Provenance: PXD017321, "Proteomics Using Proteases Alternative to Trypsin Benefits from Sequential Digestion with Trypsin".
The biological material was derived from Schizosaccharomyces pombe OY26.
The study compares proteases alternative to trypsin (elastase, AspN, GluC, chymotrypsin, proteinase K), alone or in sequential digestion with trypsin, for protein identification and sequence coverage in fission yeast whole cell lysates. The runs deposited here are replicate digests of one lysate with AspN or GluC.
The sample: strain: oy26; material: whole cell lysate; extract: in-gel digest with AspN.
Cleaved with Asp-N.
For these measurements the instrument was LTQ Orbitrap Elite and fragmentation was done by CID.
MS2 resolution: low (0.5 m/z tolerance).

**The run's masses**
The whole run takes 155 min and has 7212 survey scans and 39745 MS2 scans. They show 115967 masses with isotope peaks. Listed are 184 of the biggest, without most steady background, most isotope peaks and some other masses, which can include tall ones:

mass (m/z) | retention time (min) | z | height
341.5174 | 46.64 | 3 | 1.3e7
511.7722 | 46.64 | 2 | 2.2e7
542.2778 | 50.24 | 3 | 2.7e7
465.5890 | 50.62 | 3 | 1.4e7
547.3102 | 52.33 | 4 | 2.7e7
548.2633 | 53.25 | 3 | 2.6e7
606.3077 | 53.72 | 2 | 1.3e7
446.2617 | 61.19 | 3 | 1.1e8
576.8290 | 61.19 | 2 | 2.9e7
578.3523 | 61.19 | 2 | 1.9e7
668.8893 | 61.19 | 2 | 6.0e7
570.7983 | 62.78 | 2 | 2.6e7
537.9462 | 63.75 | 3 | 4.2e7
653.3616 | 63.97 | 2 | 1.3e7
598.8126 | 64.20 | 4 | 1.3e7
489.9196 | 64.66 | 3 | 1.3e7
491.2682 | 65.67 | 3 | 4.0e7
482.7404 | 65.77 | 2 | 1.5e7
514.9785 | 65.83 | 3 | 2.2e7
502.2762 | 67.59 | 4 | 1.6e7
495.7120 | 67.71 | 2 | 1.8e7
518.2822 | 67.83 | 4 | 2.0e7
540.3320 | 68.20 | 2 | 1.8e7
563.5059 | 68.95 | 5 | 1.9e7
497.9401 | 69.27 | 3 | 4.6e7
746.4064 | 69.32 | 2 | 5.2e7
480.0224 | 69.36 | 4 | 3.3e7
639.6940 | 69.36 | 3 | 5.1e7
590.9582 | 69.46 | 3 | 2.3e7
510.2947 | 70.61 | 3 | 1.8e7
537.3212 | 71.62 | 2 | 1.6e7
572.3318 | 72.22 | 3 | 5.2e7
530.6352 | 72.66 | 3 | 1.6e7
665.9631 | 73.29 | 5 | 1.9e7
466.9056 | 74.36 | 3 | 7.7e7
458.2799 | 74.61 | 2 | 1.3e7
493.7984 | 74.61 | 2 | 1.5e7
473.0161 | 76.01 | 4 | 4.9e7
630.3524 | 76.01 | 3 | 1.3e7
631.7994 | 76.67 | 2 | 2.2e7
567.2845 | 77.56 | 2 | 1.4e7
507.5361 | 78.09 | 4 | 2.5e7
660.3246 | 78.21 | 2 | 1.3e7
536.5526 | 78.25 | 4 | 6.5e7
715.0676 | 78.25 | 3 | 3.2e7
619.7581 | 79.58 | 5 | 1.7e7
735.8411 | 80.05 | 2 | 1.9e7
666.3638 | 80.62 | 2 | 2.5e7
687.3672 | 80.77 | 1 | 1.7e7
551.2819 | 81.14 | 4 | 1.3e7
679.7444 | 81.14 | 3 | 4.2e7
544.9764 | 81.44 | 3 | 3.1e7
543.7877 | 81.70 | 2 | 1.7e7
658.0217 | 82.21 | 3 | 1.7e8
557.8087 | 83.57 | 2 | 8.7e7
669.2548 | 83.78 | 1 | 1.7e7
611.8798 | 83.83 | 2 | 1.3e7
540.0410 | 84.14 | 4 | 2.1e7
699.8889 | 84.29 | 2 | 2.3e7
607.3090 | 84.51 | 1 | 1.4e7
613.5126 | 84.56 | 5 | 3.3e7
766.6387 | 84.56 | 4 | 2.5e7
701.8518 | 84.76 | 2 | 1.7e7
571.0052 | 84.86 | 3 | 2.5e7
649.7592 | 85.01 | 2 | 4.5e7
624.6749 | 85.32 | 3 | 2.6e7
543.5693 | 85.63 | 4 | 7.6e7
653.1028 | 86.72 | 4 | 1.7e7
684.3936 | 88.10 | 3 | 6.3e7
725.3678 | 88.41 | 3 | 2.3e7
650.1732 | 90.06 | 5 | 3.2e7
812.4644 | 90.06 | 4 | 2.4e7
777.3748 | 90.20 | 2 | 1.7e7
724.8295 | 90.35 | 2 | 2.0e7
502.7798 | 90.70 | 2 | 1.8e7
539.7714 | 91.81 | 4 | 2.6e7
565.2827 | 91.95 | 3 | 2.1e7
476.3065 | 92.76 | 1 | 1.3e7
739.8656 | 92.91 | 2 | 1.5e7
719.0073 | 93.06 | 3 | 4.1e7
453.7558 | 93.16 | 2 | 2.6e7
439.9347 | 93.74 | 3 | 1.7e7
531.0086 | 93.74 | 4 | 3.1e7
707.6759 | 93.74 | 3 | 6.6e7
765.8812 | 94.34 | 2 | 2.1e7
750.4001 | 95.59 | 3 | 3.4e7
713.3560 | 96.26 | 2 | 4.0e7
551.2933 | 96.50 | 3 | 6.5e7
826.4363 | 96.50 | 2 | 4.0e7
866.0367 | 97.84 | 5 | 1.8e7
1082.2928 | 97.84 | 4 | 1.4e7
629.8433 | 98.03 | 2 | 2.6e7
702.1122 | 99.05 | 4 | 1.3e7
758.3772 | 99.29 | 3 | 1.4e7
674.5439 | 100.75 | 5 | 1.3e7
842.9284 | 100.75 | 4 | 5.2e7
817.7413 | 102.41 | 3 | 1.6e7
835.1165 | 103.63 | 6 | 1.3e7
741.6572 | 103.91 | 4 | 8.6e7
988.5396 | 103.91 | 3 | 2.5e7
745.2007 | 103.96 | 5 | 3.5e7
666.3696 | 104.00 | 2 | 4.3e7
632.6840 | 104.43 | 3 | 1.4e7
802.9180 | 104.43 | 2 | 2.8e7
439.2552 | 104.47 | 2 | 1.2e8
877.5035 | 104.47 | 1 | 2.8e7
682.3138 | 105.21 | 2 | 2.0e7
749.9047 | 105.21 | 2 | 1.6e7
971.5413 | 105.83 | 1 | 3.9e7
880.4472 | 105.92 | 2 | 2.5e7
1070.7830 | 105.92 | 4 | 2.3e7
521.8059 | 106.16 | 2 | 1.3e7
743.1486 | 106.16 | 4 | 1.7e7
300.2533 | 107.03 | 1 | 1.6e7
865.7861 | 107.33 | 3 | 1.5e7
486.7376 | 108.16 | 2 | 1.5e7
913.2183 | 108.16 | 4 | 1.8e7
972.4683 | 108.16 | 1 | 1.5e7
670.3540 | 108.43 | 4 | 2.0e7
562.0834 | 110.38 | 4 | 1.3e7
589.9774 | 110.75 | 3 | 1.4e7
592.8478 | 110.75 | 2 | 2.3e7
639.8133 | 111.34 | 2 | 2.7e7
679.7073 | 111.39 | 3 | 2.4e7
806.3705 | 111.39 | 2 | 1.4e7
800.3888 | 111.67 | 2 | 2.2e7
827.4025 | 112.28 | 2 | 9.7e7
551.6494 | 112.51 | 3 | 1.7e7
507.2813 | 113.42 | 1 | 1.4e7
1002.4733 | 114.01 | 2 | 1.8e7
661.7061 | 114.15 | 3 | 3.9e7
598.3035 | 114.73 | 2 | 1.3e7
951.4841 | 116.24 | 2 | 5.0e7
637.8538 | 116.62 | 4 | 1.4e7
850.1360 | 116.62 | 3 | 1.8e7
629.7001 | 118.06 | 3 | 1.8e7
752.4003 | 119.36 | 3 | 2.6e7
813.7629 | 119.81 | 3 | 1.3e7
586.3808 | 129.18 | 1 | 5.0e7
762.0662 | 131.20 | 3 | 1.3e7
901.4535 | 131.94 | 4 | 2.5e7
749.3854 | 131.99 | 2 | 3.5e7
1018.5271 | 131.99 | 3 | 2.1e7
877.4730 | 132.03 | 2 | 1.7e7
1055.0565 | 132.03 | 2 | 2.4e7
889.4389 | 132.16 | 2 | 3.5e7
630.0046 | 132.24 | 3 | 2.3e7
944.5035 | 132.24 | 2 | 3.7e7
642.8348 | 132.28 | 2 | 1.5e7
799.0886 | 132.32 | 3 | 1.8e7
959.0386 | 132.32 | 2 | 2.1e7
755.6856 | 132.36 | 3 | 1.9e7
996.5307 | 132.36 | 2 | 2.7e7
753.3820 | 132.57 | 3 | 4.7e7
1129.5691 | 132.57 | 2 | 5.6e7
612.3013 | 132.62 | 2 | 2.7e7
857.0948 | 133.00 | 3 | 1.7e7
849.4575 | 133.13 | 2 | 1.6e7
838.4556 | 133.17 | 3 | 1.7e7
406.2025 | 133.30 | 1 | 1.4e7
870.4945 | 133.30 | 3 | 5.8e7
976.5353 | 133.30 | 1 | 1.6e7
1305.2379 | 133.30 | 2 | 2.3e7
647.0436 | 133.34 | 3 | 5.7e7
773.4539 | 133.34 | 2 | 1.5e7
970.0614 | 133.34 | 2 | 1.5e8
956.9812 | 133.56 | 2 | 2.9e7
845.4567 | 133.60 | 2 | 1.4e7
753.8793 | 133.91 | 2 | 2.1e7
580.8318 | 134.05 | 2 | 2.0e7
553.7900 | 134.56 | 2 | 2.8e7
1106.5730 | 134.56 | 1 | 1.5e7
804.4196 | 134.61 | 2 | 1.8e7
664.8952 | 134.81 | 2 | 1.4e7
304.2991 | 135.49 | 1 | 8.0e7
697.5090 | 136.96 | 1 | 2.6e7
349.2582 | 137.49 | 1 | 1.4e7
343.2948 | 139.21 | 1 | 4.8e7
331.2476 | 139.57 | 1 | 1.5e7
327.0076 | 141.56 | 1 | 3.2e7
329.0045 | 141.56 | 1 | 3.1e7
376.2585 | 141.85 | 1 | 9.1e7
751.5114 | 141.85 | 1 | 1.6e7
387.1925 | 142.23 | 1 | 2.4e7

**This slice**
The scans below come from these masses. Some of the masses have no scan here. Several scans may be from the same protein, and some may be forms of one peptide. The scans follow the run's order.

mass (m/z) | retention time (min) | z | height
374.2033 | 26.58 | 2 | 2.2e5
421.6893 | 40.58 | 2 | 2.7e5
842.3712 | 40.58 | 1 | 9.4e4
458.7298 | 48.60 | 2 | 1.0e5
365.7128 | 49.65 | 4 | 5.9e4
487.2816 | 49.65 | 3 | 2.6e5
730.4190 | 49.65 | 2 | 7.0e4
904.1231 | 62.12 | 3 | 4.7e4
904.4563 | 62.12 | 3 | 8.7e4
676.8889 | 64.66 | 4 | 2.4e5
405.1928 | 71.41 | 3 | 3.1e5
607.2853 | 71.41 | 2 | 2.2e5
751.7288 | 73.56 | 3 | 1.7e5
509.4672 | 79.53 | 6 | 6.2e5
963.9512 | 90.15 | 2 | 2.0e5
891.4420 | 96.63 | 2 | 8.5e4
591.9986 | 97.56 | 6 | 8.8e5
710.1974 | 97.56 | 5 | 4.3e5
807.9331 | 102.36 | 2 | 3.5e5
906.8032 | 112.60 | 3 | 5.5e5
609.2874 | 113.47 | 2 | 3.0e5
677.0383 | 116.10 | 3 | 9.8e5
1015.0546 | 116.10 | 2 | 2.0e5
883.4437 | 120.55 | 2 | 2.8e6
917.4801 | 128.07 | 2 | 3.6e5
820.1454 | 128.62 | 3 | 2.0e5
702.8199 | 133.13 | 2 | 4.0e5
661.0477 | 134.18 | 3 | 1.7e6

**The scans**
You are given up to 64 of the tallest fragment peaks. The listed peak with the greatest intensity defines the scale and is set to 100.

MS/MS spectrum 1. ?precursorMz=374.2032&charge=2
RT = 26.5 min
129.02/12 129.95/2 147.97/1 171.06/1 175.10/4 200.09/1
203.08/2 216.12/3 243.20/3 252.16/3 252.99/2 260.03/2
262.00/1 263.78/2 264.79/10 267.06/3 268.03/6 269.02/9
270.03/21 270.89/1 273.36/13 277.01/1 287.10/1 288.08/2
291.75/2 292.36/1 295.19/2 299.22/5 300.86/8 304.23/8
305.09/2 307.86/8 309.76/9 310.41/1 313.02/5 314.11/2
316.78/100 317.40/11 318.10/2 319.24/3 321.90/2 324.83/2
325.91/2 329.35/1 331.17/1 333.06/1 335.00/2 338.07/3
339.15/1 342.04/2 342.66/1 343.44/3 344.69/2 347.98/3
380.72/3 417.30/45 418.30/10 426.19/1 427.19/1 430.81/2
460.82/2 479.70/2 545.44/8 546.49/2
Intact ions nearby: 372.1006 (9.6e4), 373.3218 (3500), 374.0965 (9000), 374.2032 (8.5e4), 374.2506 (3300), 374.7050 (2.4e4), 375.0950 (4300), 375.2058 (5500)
Likeliest peptide: none found

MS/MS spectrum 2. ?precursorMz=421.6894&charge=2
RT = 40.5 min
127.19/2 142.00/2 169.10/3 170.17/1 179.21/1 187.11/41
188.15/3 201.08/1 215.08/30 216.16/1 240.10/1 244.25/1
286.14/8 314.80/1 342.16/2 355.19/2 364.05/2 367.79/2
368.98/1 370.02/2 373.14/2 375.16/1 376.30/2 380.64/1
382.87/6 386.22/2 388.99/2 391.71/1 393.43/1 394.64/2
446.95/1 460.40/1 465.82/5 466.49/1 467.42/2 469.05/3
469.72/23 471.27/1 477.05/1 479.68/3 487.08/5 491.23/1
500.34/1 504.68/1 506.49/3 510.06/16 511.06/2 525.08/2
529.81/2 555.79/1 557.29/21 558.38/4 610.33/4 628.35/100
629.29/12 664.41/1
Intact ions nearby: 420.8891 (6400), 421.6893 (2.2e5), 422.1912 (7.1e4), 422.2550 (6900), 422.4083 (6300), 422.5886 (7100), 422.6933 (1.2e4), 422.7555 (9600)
Likeliest peptide: DVASKYC(cam) (secure)
Source protein: NADP-specific glutamate dehydrogenase (gdh1, P78804)
Assignments: y_5 at 628.35; a_2 at 187.11; b_2 at 215.08; y_4 at 557.29; y_5 isotope at 629.29; b_3 at 286.14; y_4 isotope at 558.38; y_5-H2O at 610.33; b_4 at 373.14; y_2 at 342.16; b_4-H2O at 355.19

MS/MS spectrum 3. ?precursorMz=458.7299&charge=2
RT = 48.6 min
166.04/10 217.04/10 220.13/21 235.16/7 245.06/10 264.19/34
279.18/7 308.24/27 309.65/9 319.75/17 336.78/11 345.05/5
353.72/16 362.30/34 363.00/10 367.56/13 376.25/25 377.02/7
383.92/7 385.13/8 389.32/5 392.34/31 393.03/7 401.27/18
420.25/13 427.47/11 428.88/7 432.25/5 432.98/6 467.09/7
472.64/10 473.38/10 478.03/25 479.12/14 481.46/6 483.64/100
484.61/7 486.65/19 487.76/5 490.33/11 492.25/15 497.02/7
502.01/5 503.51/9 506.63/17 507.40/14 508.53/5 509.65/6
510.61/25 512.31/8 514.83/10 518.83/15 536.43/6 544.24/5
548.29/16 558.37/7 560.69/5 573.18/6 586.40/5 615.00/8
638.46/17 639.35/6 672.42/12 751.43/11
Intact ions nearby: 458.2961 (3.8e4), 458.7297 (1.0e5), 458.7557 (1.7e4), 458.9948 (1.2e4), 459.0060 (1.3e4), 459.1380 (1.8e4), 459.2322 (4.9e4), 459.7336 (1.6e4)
Likeliest peptide: DEKHQLF (secure)
Source protein: Uncharacterized protein C18.17c (SPCC18.17c, O74867)
Assignments: y_6-H2O^2 at 392.34; b_5 at 638.46; b_4-H2O at 492.25; y_5 at 672.42; y_5^2 at 336.78; b_6 at 751.43; b_2 at 245.06; y_1 at 166.04; y_2 at 279.18; b_5 isotope at 639.35; y_3-H2O at 389.32

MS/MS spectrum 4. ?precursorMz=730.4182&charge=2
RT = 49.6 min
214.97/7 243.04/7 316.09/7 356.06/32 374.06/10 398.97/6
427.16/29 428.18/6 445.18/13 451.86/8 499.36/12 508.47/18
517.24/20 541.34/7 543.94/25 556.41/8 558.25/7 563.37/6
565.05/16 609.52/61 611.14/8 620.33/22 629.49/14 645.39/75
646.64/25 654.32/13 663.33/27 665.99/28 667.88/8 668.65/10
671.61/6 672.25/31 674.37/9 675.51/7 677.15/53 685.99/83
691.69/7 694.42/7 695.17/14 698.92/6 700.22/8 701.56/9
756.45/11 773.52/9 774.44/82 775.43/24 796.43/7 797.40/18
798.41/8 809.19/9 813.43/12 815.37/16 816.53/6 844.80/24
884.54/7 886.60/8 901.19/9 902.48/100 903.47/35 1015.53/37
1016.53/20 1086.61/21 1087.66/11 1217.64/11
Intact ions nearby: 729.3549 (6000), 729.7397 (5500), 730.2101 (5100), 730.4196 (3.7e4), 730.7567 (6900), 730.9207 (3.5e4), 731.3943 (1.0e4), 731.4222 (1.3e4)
Likeliest peptide: EIMALKEKRASIA (secure)
Source protein: NADP-specific glutamate dehydrogenase (gdh1, P78804)
Assignments: y_8 at 902.48; b_12^2 at 685.99; y_7 at 774.44; y_6 at 645.39; y_11^2 at 609.52; y_9 at 1015.53; y_8 isotope at 903.47; b_3-H2O at 356.06; b_4-H2O at 427.16; y_12^2 at 665.99; y_10^2 at 543.94; y_7 isotope at 775.43; y_10 at 1086.61; y_9 isotope at 1016.53; y_5 at 517.24; b_7-H2O at 797.40; y_9^2 at 508.47; b_7 at 815.37; b_11^2 at 629.49; b_4 at 445.18; y_9-H2O^2 or y_5-H2O at 499.36; y_7-H2O at 756.45; y_10 isotope at 1087.66; y_11 at 1217.64; b_3 at 374.06; y_8^2 at 451.86; b_2 at 243.04; a_2 at 214.97; y_8-H2O at 884.54; b_5 at 558.25; b_7 isotope at 816.53

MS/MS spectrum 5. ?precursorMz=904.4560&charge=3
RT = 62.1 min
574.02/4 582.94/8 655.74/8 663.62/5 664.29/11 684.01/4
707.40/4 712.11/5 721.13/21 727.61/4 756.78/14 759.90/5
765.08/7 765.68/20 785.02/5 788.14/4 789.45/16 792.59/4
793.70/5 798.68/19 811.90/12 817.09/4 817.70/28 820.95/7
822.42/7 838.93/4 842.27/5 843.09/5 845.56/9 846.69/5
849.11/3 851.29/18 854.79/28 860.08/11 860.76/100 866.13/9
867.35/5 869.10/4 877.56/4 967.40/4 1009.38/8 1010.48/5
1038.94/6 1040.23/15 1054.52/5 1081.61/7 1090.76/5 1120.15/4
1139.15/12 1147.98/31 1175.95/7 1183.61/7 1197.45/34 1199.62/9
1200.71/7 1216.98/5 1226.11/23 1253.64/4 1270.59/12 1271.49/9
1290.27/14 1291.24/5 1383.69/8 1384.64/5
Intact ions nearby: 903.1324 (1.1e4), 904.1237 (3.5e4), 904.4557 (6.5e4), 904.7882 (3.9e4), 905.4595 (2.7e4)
Likeliest peptide: DSASLC(cam)KKHHYIAGARPWTNVGEI as its M+1 isotope (secure)
Source protein: NADP-specific glutamate dehydrogenase (gdh1, P78804)
Assignments: b_23^3 at 860.76; b_21^2 at 1197.45; b_20^2 at 1147.98; b_22^3 at 817.70; b_12^2 at 721.13; b_20^3 or y_14-NH3^2 at 765.68; b_21^3 at 798.68; b_18^2 at 1040.23; b_13^2 at 756.78; b_23^2 at 1290.27; y_12 at 1270.59; b_11^2 at 664.29; y_12 isotope at 1271.49; y_23^3 at 866.13; y_11 at 1199.62; b_10^2 at 582.94; b_9-H2O at 1009.38; y_13 at 1383.69; y_11 isotope at 1200.71; b_14^2 at 785.02; y_9-NH3 at 1054.52; b_19^2 at 1090.76; y_13 isotope at 1384.64

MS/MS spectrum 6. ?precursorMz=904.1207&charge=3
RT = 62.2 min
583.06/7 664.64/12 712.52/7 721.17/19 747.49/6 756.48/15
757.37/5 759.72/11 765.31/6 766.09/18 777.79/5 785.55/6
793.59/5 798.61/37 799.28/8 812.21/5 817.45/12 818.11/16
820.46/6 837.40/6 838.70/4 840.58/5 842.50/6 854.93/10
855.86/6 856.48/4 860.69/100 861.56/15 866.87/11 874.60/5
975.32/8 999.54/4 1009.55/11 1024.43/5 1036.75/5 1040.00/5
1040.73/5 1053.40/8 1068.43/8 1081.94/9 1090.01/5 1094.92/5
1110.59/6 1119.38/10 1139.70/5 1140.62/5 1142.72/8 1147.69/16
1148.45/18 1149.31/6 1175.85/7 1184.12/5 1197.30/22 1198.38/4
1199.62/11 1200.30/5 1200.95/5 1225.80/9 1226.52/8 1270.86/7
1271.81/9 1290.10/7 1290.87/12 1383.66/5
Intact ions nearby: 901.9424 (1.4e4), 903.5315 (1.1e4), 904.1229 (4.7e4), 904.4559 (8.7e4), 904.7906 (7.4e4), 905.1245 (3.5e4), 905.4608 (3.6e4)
Likeliest peptide: DSASLC(cam)KKHHYIAGARPWTNVGEI (secure)
Source protein: NADP-specific glutamate dehydrogenase (gdh1, P78804)
Assignments: b_23^3 at 860.69; b_21^3 at 798.61; b_21^2 at 1197.30; b_12^2 at 721.17; b_20^2 at 1147.69; b_13^2 at 756.48; b_11^2 at 664.64; b_22^3 at 817.45; b_9-H2O at 1009.55; y_11 at 1199.62; y_19^2 at 1119.38; b_22^2 at 1225.80; y_17^2 at 975.32; y_10 at 1142.72; y_20^2 at 1175.85; b_15^2 at 820.46; y_15^2 at 842.50; y_13 at 1383.66; b_18^2 at 1040.00

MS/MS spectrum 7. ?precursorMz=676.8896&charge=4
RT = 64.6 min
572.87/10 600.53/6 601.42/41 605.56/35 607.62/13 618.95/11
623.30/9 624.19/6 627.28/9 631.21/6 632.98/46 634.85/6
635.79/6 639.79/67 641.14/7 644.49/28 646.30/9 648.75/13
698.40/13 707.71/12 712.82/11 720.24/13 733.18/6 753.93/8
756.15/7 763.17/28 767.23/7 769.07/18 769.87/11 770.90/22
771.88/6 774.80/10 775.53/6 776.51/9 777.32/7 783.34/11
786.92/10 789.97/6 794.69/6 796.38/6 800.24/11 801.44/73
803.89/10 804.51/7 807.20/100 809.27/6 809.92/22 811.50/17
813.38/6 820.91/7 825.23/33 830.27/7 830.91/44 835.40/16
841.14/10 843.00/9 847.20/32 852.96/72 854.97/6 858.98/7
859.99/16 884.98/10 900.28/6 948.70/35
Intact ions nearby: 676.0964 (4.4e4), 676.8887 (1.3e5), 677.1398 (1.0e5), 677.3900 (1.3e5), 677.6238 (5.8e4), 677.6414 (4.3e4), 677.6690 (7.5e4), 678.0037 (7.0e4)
Likeliest peptide: none found

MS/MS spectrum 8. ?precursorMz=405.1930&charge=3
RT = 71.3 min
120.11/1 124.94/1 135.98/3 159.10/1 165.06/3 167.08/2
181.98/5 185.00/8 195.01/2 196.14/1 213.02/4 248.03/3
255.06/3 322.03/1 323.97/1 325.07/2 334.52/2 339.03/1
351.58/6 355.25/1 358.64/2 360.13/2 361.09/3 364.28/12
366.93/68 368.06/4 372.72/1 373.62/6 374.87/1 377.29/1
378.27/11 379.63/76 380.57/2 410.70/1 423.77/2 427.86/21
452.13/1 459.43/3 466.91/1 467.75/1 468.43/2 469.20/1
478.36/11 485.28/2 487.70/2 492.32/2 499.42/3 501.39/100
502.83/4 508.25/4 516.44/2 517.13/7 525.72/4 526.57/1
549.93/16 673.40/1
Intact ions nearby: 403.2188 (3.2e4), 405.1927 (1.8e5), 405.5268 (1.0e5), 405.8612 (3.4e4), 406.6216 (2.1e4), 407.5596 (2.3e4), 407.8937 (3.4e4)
Likeliest peptide: DPFSRKDWY (secure)
Source protein: Small ribosomal subunit protein eS1A (rps101, Q09781)
Assignments: y_7^2 at 501.39; y_8^3 at 366.93; y_6^2 at 427.86; y_8^2 at 549.93; a_2 at 185.00; y_1 at 181.98; b_2 at 213.02; imm. Y at 135.98; b_7^2 at 423.77

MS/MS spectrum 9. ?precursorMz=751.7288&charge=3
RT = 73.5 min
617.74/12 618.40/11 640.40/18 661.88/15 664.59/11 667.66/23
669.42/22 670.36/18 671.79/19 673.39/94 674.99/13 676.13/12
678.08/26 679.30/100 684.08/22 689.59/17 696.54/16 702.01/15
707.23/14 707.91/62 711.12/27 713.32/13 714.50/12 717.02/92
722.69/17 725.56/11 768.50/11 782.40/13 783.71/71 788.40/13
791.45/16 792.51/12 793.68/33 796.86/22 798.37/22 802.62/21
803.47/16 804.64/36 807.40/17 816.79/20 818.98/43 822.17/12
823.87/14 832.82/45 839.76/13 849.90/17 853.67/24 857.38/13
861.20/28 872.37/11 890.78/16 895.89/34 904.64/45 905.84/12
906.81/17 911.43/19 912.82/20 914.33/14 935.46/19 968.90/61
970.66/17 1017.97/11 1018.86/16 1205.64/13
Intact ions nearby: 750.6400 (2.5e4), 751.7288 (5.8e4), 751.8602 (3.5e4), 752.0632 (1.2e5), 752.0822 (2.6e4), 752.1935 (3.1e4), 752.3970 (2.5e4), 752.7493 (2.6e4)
Likeliest peptide: DAQKLLELHGESQDVGSKVIS (secure)
Source protein: Small ribosomal subunit protein eS1A (rps101, Q09781)
Assignments: b_19^3 at 679.30; b_18^2 at 968.90; b_17^2 at 904.64; b_15^2 at 832.82; y_8 at 804.64; b_16^2 at 861.20; b_7 at 798.37; b_6 at 669.42; b_8 at 911.43; y_13^2 at 671.79; y_7 at 689.59; y_12 at 1205.64; b_11^2 at 617.74; b_19^2 at 1017.97; b_13^2 at 725.56

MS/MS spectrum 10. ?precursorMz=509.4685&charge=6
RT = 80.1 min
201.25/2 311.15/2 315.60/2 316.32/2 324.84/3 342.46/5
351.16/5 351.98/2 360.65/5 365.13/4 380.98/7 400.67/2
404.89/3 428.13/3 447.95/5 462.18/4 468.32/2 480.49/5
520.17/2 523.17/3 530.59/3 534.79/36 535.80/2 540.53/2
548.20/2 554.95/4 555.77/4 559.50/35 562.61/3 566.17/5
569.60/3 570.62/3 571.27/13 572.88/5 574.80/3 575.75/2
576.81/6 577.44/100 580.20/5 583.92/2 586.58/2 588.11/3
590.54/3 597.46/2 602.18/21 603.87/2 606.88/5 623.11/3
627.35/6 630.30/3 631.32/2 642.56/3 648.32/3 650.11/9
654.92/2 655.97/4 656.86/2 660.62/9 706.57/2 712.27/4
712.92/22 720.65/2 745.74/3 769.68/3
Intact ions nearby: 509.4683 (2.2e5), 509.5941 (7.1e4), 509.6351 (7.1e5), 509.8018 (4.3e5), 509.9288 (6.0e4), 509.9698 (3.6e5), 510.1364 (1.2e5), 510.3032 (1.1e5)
Likeliest peptide: unassigned

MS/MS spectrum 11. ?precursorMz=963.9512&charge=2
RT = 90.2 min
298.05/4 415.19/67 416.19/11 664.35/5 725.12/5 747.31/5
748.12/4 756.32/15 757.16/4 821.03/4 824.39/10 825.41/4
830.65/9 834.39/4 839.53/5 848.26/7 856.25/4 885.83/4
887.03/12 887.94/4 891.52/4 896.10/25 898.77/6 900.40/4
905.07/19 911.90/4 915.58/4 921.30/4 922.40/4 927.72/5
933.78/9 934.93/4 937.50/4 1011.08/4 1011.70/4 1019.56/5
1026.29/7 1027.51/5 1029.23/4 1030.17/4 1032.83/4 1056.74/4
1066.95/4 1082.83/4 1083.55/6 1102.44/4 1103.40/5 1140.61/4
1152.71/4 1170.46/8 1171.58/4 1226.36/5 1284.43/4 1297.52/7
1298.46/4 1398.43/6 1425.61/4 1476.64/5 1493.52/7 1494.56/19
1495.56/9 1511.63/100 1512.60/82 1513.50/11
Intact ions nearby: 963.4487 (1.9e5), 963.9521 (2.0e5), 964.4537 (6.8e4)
Likeliest peptide: DVASKYC(cam)DSGSNNIPSLV as its M+1 isotope (secure)
Source protein: NADP-specific glutamate dehydrogenase (gdh1, P78804)
Assignments: b_14 at 1511.63; b_14 isotope at 1512.60; y_4 at 415.19; b_17-H2O^2 at 896.10; b_17^2 at 905.07; b_14-NH3 at 1494.56; y_7 at 756.32; y_4 isotope at 416.19; b_7 at 824.39; b_14-NH3 isotope at 1495.56; b_11 at 1170.46; b_14-H2O at 1493.52; b_9 at 1026.29; b_10 at 1083.55; b_13 at 1398.43; b_6 at 664.35; y_13 at 1425.61; y_11 at 1102.44; y_7 isotope at 757.16; b_11 isotope at 1171.58; b_8-NH3 at 922.40; y_9 at 900.40; y_15^2 at 821.03; b_12 at 1284.43; b_8-H2O at 921.30

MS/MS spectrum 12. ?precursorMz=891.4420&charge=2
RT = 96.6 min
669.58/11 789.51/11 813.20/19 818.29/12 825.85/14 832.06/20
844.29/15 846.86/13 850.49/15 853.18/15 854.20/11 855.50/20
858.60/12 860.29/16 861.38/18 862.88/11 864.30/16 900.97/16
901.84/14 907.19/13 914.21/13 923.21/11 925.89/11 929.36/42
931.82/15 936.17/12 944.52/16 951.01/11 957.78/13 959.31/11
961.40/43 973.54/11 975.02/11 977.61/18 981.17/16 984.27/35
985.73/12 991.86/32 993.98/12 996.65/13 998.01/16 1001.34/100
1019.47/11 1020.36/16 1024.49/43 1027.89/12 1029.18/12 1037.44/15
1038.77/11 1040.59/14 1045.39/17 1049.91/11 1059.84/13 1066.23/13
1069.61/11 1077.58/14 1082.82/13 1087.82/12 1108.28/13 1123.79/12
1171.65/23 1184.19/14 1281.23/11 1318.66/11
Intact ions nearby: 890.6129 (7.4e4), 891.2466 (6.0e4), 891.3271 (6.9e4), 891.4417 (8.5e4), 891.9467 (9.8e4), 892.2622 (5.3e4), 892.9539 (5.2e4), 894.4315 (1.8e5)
Likeliest peptide: DAKLAGIM(ox)QNIFEQST (probable)
Source protein: NADP-specific glutamate dehydrogenase (gdh1, P78804)
Assignments: b_11 at 1171.65; b_9 at 944.52; b_10-H2O at 1040.59; b_7 at 669.58; b_12 at 1318.66

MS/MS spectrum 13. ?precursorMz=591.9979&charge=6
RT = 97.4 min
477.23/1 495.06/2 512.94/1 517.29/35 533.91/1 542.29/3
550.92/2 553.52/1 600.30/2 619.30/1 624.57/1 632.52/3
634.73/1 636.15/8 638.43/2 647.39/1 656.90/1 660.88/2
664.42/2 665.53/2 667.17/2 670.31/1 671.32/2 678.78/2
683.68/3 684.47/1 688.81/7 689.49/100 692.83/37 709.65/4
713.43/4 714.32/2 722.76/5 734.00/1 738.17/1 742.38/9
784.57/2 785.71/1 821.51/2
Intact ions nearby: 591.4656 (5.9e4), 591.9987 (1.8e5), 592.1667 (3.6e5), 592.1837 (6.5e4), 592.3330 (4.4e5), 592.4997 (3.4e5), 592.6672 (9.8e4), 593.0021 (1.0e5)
Likeliest peptide: DSKGVLIAKTAEGLVPEEIHEIMALKEKRASIA (probable)
Source protein: NADP-specific glutamate dehydrogenase (gdh1, P78804)
Assignments: y_18^3 at 689.49; b_14^2 at 692.83; y_5 at 517.29; b_15^2 at 742.38; b_7 at 713.43; b_6 at 600.30; b_7 isotope at 714.32

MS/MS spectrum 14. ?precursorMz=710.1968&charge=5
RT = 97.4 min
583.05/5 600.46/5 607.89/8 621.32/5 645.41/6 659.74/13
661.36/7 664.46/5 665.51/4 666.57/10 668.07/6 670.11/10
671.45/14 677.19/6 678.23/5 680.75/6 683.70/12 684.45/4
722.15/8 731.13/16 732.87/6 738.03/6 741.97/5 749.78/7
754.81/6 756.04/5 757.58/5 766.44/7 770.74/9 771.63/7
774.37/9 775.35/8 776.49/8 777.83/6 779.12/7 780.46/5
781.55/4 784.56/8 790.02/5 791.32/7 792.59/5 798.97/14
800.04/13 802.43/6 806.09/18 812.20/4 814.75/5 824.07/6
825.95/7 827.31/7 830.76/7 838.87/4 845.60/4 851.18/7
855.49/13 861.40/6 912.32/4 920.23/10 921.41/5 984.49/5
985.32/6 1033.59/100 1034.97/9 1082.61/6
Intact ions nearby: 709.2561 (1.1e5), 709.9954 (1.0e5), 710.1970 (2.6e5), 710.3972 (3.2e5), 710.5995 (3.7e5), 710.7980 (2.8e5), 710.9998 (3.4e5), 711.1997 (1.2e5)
Likeliest peptide: DSKGVLIAKTAEGLVPEEIHEIMALKEKRASIA (probable)
Source protein: NADP-specific glutamate dehydrogenase (gdh1, P78804)
Assignments: y_14^2 at 798.97; y_16^2 at 920.23; y_7 at 774.37; b_8 at 784.56; y_6 at 645.41

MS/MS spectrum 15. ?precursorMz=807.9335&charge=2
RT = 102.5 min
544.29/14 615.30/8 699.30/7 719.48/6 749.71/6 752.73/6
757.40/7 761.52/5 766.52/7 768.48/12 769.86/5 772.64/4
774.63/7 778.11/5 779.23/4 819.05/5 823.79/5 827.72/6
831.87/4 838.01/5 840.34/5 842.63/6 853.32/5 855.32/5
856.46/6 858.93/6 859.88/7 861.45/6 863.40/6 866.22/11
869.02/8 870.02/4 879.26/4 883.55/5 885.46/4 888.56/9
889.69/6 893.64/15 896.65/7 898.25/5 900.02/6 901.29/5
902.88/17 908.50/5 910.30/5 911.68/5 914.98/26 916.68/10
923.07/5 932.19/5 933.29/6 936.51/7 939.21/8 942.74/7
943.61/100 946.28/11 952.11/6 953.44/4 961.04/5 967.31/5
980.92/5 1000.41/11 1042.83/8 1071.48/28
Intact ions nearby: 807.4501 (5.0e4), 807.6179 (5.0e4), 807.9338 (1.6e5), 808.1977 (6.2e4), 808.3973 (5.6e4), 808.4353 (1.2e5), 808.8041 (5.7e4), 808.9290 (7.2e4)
Likeliest peptide: DVGSKVISDVAPLESV (probable)
Source protein: Small ribosomal subunit protein eS1A (rps101, Q09781)
Assignments: b_11 at 1071.48; y_5 at 544.29; b_10 at 1000.41; y_6 at 615.30; b_7 at 699.30

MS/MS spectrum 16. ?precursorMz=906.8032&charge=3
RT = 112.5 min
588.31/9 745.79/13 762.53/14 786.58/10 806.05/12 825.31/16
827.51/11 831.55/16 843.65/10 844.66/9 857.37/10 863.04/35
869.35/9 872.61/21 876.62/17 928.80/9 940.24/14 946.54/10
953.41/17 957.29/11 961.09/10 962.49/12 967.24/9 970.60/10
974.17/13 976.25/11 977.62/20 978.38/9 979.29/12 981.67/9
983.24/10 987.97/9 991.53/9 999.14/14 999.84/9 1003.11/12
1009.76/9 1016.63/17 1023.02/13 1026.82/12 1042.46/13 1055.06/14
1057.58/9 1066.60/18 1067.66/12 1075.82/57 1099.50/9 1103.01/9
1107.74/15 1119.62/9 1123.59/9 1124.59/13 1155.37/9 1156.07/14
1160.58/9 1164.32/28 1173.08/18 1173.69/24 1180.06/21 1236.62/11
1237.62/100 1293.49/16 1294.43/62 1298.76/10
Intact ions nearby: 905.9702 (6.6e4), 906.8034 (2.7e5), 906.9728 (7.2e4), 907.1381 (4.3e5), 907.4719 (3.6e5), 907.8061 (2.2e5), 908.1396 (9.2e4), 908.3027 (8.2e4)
Likeliest peptide: DLGPDAPSQAKNILSSFTNSSTLKLN (probable)
Source protein: Probable coatomer subunit epsilon (sec28, O74767)
Assignments: b_24^2 at 1237.62; y_20^2 at 1075.82; y_9 at 977.62; b_23^2 at 1173.08; y_8 at 876.62; y_7 at 762.53; y_10 at 1124.59; b_19^2 at 979.29; y_12 at 1298.76; y_5 at 588.31

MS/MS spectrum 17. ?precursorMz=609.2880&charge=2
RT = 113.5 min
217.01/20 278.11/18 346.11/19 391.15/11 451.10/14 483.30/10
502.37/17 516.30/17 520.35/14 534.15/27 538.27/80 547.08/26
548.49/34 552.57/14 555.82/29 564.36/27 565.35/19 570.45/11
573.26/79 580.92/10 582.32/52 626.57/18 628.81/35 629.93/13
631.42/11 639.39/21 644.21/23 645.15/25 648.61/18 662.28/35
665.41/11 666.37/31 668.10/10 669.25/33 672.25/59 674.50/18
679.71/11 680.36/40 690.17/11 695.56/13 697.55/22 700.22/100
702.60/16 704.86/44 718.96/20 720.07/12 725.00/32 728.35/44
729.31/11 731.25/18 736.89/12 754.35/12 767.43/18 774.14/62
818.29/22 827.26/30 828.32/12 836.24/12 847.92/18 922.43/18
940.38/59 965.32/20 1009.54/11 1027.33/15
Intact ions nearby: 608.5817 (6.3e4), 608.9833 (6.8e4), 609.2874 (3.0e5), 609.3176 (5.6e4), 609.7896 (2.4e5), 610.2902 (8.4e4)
Likeliest peptide: DTFSTQFLSTA (secure)
Source protein: Probable coatomer subunit epsilon (sec28, O74767)
Assignments: y_5 at 538.27; b_8 at 940.38; b_6 at 680.36; b_6-H2O at 662.28; y_6 at 666.37; b_7 at 827.26; b_5-H2O at 534.15; b_2 at 217.01; b_3-H2O at 346.11; y_3 at 278.11; y_7 at 767.43; b_8-H2O at 922.43; b_9 at 1027.33; b_4 at 451.10; b_7 isotope at 828.32; y_4 at 391.15; b_9-H2O at 1009.54

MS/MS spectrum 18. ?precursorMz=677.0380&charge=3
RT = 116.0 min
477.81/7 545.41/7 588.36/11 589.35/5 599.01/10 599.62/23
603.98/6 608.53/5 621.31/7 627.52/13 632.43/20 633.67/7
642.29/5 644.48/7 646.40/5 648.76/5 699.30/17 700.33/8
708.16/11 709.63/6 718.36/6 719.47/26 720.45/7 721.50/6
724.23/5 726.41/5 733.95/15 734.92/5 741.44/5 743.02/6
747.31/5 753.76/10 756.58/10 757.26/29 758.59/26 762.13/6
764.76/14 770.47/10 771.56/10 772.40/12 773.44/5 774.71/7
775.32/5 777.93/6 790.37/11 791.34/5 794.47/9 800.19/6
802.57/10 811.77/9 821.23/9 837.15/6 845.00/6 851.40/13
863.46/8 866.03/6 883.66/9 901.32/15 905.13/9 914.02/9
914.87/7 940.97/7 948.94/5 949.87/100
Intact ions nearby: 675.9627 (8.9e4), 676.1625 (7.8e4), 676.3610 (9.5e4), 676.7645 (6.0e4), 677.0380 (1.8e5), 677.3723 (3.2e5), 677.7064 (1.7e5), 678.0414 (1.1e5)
Likeliest peptide: DIC(cam)LLRPEEALSSLKTAL (secure)
Source protein: Probable coatomer subunit epsilon (sec28, O74767)
Assignments: b_17^2 at 949.87; y_7 at 719.47; b_10^2 at 599.62; y_6 at 632.43; y_16^2 at 901.32; y_14^2 at 764.76; b_7-NH3 at 851.40; y_13^2 at 708.16; b_6 at 771.56; b_16^2 at 914.02; y_15^2 at 821.23; b_16-H2O^2 at 905.13; b_15^2 at 863.46; y_7 isotope at 720.45; y_5 at 545.41

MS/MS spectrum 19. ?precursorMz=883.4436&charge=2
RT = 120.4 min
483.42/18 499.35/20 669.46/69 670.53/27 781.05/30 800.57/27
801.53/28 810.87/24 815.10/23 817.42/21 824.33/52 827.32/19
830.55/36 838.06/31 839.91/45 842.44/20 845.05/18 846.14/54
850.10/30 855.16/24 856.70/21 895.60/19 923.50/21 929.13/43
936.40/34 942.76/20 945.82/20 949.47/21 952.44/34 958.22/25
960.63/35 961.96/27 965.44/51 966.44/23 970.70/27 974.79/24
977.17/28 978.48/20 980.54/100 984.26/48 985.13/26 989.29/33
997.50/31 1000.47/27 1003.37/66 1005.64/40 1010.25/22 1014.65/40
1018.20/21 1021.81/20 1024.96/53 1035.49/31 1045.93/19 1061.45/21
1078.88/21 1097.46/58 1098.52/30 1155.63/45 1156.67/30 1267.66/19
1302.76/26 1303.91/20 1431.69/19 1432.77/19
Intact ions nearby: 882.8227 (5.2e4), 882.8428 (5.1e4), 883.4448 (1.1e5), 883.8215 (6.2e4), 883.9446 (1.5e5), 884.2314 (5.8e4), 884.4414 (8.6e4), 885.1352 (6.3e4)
Relative to scan 12, the neutral mass is about 16.00 Da lighter. Shared peaks include that scan's b_7. Moved by the same mass: scan 12's b_11 to 1155.63, b_12 to 1302.76.
Likeliest peptide: DAKLAGIMQNIFEQST (secure)
Source protein: NADP-specific glutamate dehydrogenase (gdh1, P78804)
Assignments: b_7 at 669.46; y_9 at 1097.46; b_11 at 1155.63; b_11 isotope at 1156.67; y_9 isotope at 1098.52; b_8 at 800.57; b_7 isotope at 670.53; b_12 at 1302.76; y_8-NH3 at 949.47; b_12 isotope at 1303.91; b_5 at 499.35; b_13 at 1431.69; b_13 isotope at 1432.77; y_11 at 1267.66

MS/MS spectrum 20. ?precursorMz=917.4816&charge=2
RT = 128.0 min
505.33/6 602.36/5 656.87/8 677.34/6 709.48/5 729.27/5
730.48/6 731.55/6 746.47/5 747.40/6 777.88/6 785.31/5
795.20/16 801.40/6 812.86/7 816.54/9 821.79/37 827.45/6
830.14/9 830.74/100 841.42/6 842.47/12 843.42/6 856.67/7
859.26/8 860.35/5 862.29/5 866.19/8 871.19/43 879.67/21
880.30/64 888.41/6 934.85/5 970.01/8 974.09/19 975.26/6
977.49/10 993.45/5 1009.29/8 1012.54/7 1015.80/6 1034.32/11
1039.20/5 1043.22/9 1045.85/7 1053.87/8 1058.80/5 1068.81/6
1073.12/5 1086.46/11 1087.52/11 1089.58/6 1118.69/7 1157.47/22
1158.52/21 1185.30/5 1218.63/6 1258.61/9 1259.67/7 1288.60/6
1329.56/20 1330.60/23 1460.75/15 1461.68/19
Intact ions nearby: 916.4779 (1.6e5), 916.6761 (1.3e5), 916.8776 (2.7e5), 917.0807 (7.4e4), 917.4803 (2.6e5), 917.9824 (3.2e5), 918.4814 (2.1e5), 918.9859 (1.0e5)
Likeliest peptide: DGANIAGFLKVATAMQAVG (secure)
Source protein: NADP-specific glutamate dehydrogenase (gdh1, P78804)
Assignments: b_18^2 at 880.30; b_12 at 1157.47; b_14 at 1329.56; b_15 at 1460.75; b_11 at 1086.46; b_13 at 1258.61; b_9 at 859.26; b_13 isotope at 1259.67; b_9-H2O at 841.42; y_7 at 677.34; b_9 isotope at 860.35; b_8-NH3 at 729.27

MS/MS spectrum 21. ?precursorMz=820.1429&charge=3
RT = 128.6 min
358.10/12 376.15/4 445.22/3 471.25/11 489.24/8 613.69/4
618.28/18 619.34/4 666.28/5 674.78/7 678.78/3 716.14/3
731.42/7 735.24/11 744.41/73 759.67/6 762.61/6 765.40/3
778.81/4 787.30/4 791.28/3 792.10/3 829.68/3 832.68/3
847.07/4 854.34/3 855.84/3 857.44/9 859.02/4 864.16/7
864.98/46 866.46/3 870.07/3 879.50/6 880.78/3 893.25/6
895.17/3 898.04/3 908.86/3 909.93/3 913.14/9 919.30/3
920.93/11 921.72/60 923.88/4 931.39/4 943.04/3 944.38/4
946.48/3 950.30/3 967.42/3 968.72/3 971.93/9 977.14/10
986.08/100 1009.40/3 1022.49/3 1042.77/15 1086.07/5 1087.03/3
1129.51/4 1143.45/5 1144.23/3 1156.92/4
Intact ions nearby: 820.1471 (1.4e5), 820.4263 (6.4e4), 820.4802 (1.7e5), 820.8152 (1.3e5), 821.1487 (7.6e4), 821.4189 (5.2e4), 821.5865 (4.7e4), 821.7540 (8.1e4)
Likeliest peptide: (ac)-MDSIELIPGLPGPGRRLLQLLK (probable)
Source protein: Uncharacterized protein C18.17c (SPCC18.17c, O74867)
Assignments: y_18^2 at 986.08; y_16^2 at 864.98; b_5 at 618.28; b_3-H2O at 358.10; b_4-H2O or b_8^2 at 471.25; y_17^2 at 920.93; b_16-H2O^2 at 857.44; b_4 at 489.24; b_6 at 731.42; y_14^2 at 759.67; y_21^2 at 1143.45; b_3 at 376.15; b_5 isotope at 619.34

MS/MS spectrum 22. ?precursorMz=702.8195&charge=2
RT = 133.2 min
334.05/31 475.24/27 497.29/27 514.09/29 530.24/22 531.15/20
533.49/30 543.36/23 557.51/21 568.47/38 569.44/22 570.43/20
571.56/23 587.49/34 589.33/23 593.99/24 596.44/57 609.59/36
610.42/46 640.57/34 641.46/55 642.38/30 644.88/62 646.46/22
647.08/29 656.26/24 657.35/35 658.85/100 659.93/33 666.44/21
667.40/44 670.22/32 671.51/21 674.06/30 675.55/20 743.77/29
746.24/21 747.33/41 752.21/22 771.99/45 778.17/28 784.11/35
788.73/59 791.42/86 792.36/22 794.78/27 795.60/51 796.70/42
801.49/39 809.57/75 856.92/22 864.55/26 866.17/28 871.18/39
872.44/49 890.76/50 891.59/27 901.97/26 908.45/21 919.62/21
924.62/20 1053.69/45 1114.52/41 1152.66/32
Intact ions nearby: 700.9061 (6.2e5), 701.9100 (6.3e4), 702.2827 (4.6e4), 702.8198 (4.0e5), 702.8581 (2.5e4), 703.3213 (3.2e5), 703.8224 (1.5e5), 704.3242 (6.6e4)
Likeliest peptide: DAFYVFEELNGT (secure)
Source protein: Probable coatomer subunit epsilon (sec28, O74767)
Assignments: y_7 at 809.57; b_5 at 596.44; b_7 at 872.44; b_9 at 1114.52; b_3 at 334.05; y_5 at 533.49; b_4 at 497.29; y_8 at 908.45

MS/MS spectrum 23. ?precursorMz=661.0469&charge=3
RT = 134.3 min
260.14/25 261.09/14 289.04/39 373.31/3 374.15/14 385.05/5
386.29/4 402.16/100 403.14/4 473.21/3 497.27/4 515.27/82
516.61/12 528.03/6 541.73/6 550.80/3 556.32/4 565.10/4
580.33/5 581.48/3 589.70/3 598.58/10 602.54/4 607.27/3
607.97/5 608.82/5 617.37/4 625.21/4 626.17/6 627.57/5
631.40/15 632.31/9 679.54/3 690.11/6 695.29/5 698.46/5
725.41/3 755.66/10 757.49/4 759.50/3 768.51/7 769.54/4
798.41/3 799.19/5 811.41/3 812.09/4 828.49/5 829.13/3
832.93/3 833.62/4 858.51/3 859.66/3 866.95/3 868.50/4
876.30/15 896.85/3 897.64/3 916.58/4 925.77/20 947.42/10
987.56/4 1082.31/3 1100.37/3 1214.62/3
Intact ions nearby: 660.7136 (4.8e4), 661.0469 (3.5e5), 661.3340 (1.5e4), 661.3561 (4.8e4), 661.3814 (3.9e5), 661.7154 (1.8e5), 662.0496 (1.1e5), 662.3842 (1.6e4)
Likeliest peptide: unknown

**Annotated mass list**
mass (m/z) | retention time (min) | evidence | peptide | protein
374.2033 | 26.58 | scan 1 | unlabelled | -
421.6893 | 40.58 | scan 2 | DVASKYC(cam) | gdh1
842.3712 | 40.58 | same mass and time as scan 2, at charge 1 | DVASKYC(cam) | gdh1
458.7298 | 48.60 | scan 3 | DEKHQLF | SPCC18.17c
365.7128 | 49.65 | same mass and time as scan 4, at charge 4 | EIMALKEKRASIA | gdh1
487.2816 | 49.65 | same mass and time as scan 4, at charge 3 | EIMALKEKRASIA | gdh1
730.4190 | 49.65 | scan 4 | EIMALKEKRASIA | gdh1
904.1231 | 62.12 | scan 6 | DSASLC(cam)KKHHYIAGARPWTNVGEI | gdh1
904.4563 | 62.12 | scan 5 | DSASLC(cam)KKHHYIAGARPWTNVGEI as its M+1 isotope | gdh1
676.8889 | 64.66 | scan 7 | unlabelled | -
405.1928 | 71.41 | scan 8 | DPFSRKDWY | rps101
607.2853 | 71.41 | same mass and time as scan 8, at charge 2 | DPFSRKDWY | rps101
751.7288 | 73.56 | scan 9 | DAQKLLELHGESQDVGSKVIS | rps101
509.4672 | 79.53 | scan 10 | unlabelled | -
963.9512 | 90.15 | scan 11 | DVASKYC(cam)DSGSNNIPSLV as its M+1 isotope | gdh1
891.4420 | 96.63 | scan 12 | DAKLAGIM(ox)QNIFEQST | gdh1
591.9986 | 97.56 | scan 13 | DSKGVLIAKTAEGLVPEEIHEIMALKEKRASIA | gdh1
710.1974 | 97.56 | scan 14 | DSKGVLIAKTAEGLVPEEIHEIMALKEKRASIA | gdh1
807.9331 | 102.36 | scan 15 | DVGSKVISDVAPLESV | rps101
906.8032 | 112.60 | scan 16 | DLGPDAPSQAKNILSSFTNSSTLKLN | sec28
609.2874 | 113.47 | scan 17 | DTFSTQFLSTA | sec28
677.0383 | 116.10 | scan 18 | DIC(cam)LLRPEEALSSLKTAL | sec28
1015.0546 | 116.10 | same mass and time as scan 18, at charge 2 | DIC(cam)LLRPEEALSSLKTAL | sec28
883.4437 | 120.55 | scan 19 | DAKLAGIMQNIFEQST | gdh1
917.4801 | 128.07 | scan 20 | DGANIAGFLKVATAMQAVG | gdh1
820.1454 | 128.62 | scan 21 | (ac)-MDSIELIPGLPGPGRRLLQLLK | SPCC18.17c
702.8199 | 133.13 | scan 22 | DAFYVFEELNGT | sec28
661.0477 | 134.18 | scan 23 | unlabelled | -

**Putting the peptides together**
- Scans 2, 4, 5, 6, 11, 12, 13, 14, 19 and 20: 7 peptides of NADP-specific glutamate dehydrogenase (gdh1, P78804). These scans cover residues 251-307 and 396-448 of its 451 residues.
- Scans 3 and 21: 2 peptides of Uncharacterized protein C18.17c (SPCC18.17c, O74867). These scans cover residues 1-22 and 290-296 of its 488 residues.
- Scans 8, 9 and 15: 3 peptides of Small ribosomal subunit protein eS1A (rps101, Q09781). These scans cover residues 22-30 and 224-252 of its 252 residues.
- Scans 16, 17, 18 and 22: 4 peptides of Probable coatomer subunit epsilon (sec28, O74767). These scans cover residues 181-192, 206-223, 242-267 and 278-288 of its 288 residues.